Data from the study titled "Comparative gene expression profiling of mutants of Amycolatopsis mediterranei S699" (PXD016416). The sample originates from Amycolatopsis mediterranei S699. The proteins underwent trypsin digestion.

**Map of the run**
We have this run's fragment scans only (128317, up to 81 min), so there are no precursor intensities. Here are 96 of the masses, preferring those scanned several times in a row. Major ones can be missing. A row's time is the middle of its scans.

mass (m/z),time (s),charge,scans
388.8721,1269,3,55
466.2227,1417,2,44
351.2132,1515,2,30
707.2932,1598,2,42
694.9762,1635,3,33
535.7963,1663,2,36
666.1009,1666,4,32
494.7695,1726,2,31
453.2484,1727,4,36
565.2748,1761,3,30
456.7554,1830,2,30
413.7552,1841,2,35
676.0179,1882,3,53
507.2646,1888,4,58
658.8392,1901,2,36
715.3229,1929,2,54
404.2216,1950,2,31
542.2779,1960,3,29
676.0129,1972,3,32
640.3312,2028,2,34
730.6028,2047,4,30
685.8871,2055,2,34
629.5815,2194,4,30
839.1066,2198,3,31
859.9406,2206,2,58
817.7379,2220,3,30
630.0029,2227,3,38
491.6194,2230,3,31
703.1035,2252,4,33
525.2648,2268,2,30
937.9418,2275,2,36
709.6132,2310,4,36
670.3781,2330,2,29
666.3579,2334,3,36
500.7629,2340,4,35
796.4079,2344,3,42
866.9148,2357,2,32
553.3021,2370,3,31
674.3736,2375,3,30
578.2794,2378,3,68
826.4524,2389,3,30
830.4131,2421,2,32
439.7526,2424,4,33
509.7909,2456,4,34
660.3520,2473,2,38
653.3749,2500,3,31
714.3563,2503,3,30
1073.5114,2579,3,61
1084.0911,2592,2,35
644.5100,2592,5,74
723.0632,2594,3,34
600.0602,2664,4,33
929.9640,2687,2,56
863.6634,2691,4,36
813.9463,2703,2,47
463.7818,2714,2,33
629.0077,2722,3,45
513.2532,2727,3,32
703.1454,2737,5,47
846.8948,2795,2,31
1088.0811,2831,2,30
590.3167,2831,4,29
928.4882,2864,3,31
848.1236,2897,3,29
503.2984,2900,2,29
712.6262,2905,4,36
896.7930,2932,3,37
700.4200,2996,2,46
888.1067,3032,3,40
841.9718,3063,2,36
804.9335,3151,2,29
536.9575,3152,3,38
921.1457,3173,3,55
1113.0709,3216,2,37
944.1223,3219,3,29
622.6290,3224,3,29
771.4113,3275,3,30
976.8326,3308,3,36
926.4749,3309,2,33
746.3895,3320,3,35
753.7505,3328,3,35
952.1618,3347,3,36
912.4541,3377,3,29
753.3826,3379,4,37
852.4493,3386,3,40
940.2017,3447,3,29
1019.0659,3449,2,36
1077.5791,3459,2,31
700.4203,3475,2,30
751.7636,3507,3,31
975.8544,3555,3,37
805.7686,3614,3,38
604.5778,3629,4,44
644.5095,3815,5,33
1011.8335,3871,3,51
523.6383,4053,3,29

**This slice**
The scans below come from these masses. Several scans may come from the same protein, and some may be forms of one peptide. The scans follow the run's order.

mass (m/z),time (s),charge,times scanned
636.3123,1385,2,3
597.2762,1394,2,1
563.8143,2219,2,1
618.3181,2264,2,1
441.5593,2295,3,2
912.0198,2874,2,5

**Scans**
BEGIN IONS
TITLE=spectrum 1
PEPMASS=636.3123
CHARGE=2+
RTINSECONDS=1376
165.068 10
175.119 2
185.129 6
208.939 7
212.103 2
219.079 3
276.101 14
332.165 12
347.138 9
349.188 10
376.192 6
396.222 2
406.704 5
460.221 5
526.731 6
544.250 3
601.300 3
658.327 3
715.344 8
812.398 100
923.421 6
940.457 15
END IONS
Fragment matches: 175.119 (y(1) +R); 376.192 (y(4) +GSG); 601.300 (y(6) +PQ); 658.327 (y(7) +G); 715.344 (y(8) +G); 812.398 (y(9) +P); 406.704 (y(9)++); 940.457 (y(10) +Q); 544.250 (y(11)++ +M[+15.9949]); 185.129 (b(2) +IA); 332.165 (b(3) +M[+15.9949]); 460.221 (b(4) +Q); 923.421 (y(10)-NH3); 396.222 (b(4)-CH4SO); 212.103 (internal PGG); 219.079 (internal AM[+15.9949]); 276.101 (internal M[+15.9949]Q); 347.138 (internal AM[+15.9949]Q)
Hits:
1. IAM[+15.9949]QPGGPQGSGR (very strong, 99%)

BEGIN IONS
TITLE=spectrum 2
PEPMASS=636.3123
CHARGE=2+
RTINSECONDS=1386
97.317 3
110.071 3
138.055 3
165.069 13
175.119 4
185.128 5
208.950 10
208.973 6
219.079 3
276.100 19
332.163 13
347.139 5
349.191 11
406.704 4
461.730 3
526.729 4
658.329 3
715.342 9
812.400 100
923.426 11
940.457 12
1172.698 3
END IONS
Same precursor as scan 1 and at about the same time. The peaks in common include scan 1's b(2), b(3), y(1), y(7), y(8), y(9), y(9)++ and y(10).
Fragment matches: 175.119 (y(1) +R); 658.329 (y(7)); 715.342 (y(8) +G); 812.400 (y(9) +P); 406.704 (y(9)++); 940.457 (y(10) +Q); 185.128 (b(2) +IA); 332.163 (b(3) +M[+15.9949]); 923.426 (y(10)-NH3); 461.730 (y(10)-H2O++); 219.079 (internal AM[+15.9949]); 276.100 (internal M[+15.9949]Q); 347.139 (internal AM[+15.9949]Q)
Hits:
1. IAM[+15.9949]QPGGPQGSGR (very strong, 99%)

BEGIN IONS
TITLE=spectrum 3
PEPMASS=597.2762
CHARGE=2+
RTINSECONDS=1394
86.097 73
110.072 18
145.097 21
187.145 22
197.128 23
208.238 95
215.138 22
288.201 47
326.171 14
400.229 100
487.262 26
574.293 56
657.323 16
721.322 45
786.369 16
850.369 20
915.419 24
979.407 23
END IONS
Fragment matches: 400.229 (y(4)); 487.262 (y(5) +S); 574.293 (y(6) +S); 721.322 (y(7) +M[+15.9949]); 850.369 (y(8) +E); 979.407 (y(9) +E); 215.138 (b(2) +LT); 786.369 (y(8)-CH4SO); 915.419 (y(9)-CH4SO); 197.128 (b(2)-H2O); 326.171 (b(3)-H2O); 187.145 (a(2)); 86.097 (imm(L/I))
Hits:
1. LTEEM[+15.9949]SSPAGR (very strong, 99%)

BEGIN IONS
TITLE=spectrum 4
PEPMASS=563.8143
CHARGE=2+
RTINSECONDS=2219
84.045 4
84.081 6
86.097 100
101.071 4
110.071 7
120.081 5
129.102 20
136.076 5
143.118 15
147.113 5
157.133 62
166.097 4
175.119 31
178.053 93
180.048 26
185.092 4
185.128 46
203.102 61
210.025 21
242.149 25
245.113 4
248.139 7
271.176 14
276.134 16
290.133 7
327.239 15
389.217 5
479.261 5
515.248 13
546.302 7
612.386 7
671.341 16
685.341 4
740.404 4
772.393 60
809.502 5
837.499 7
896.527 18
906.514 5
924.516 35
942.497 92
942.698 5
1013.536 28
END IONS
Fragment matches: 203.102 (y(2) +PS); 290.133 (y(3) +S); 515.248 (y(6) +PGA); 671.341 (y(7) +R); 772.393 (y(8) +T); 942.497 (y(10) +GI); 1013.536 (y(11) +A); 185.128 (b(2) +LA); 242.149 (b(3) +G); 612.386 (b(6) +ITR); 837.499 (b(9) +PGA); 924.516 (b(10) +S); 185.092 (y(2)-H2O); 906.514 (b(10)-H2O); 157.133 (a(2)); 809.502 (a(9)); 896.527 (a(10)); 86.097 (imm(L/I))
Hits:
1. LAGITRPGASPS (very strong, 99%)

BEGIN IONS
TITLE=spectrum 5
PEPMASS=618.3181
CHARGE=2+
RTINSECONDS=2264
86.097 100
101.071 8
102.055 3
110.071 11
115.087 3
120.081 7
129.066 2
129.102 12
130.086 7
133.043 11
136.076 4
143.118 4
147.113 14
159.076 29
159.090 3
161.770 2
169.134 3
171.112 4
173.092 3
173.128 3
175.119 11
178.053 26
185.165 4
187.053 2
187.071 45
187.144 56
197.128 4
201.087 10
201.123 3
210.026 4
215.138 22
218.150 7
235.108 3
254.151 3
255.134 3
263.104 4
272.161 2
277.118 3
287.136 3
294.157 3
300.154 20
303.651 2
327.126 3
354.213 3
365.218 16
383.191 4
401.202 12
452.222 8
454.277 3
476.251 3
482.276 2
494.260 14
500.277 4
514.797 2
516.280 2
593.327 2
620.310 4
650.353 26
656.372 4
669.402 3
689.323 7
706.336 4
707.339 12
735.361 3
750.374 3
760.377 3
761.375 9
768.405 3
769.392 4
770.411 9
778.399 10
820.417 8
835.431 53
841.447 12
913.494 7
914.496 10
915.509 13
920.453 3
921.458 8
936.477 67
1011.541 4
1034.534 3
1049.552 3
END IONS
Fragment matches: 147.113 (y(1) +K); 218.150 (y(2) +A); 365.218 (y(3) +F); 494.260 (y(4) +E); 593.327 (y(5) +V); 650.353 (y(6) +G); 778.399 (y(7) +Q); 835.431 (y(8) +G); 936.477 (y(9) +T); 1049.552 (y(10) +L); 187.071 (b(2) +DA); 300.154 (b(3) +L); 401.202 (b(4) +T); 129.102 (y(1)-H2O); 130.086 (y(1)-NH3); 201.123 (y(2)-NH3); 476.251 (y(4)-H2O); 761.375 (y(7)-NH3); 516.280 (y(10)-H2O++); 383.191 (b(4)-H2O); 159.076 (a(2)); 272.161 (a(3)); 187.144 (internal LT-CO); 197.128 (internal LT-H2O); 215.138 (internal LT); 277.118 (internal EF); 287.136 (internal TGQ); 86.097 (imm(L/I)); 101.071 (imm(Q)); 102.055 (imm(E)); 120.081 (imm(F))
Hits:
1. DALTGQGVEFAK (very strong, 99%)

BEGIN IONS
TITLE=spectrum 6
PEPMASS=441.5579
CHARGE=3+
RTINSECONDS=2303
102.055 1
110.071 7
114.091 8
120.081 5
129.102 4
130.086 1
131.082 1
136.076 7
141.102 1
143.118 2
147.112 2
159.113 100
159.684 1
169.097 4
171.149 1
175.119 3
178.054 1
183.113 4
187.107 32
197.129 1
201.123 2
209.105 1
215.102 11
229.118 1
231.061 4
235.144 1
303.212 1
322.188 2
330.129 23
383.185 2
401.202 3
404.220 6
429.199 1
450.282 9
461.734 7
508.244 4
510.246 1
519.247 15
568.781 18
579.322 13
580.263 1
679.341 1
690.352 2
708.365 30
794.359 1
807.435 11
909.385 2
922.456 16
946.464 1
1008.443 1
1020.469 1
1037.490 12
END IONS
Fragment matches: 147.112 (y(1) +K); 303.212 (y(2) +R); 450.282 (y(3) +F); 579.322 (y(4) +E); 708.365 (y(5) +E); 807.435 (y(6) +V); 404.220 (y(6)++); 922.456 (y(7) +D); 461.734 (y(7)++); 1037.490 (y(8) +D); 519.247 (y(8)++); 568.781 (y(9)++ +V); 187.107 (b(2) +SV); 401.202 (b(4) +VD); 129.102 (y(1)-H2O); 130.086 (y(1)-NH3); 690.352 (y(5)-H2O); 510.246 (y(8)-H2O++); 169.097 (b(2)-H2O); 580.263 (b(10)-NH3++); 159.113 (a(2)); 201.123 (internal VE-CO); 215.102 (internal VD); 229.118 (internal VE); 231.061 (internal DD); 330.129 (internal VDD); 429.199 (internal VVDD); 102.055 (imm(E)); 120.081 (imm(F))
Hits:
1. SVVDDVEEFRK (very strong, 99%)

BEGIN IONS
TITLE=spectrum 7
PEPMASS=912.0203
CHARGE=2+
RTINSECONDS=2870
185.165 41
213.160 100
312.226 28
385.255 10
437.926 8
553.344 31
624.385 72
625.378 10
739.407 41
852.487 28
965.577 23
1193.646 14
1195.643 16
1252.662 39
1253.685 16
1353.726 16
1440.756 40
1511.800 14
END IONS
Fragment matches: 385.255 (y(3) +PLR); 553.344 (y(5) +PA); 624.385 (y(6) +A); 739.407 (y(7) +D); 852.487 (y(8) +I); 965.577 (y(9) +L); 1353.726 (y(13)); 1440.756 (y(14) +S); 1511.800 (y(15) +A); 213.160 (b(2) +VL); 312.226 (b(3) +V); 1252.662 (b(13)-H2O); 185.165 (a(2))
Hits:
1. VLVASTGTELIDAPAPLR (very strong, 99%)

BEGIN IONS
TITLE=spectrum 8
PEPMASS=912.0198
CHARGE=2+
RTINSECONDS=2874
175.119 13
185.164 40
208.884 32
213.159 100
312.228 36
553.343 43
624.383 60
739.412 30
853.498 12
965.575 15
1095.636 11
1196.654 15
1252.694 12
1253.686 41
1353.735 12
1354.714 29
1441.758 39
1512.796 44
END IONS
Same precursor as scan 7 and at about the same time. Shared peaks include that scan's b(2), b(3), y(5), y(6), y(7), y(9) and y(13).
Fragment matches: 175.119 (y(1) +R); 553.343 (y(5)); 624.383 (y(6) +A); 739.412 (y(7) +D); 965.575 (y(9) +LI); 1252.694 (y(12) +GTE); 1353.735 (y(13) +T); 213.159 (b(2) +VL); 312.228 (b(3) +V); 185.164 (a(2))
Hits:
1. VLVASTGTELIDAPAPLR (very strong, 99%)

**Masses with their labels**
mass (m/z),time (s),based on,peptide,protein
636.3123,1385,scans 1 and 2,IAM[+15.9949]QPGGPQGSGR,Molybdopterin molybdenumtransferase (A0A9R0P6H0)
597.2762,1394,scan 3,LTEEM[+15.9949]SSPAGR,Molybdopterin molybdenumtransferase (A0A9R0P6H0)
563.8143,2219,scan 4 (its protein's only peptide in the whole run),LAGITRPGASPS,"RNA polymerase sigma-70 factor, ECF subfamily protein (A0A9R0P2P8) (rests on one peptide)"
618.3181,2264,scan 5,DALTGQGVEFAK,Molybdopterin molybdenumtransferase (A0A9R0P6H0)
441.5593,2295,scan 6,SVVDDVEEFRK,Molybdopterin molybdenumtransferase (A0A9R0P6H0)
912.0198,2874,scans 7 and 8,VLVASTGTELIDAPAPLR,Molybdopterin molybdenumtransferase (A0A9R0P6H0)

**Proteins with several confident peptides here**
- Scans 1, 2, 3, 5, 6, 7 and 8: 5 peptides of Molybdopterin molybdenumtransferase (RAM_43930, A0A9R0P6H0). These scans cover residues 174-191, 219-229, 257-281 and 327-337 of its 397 residues.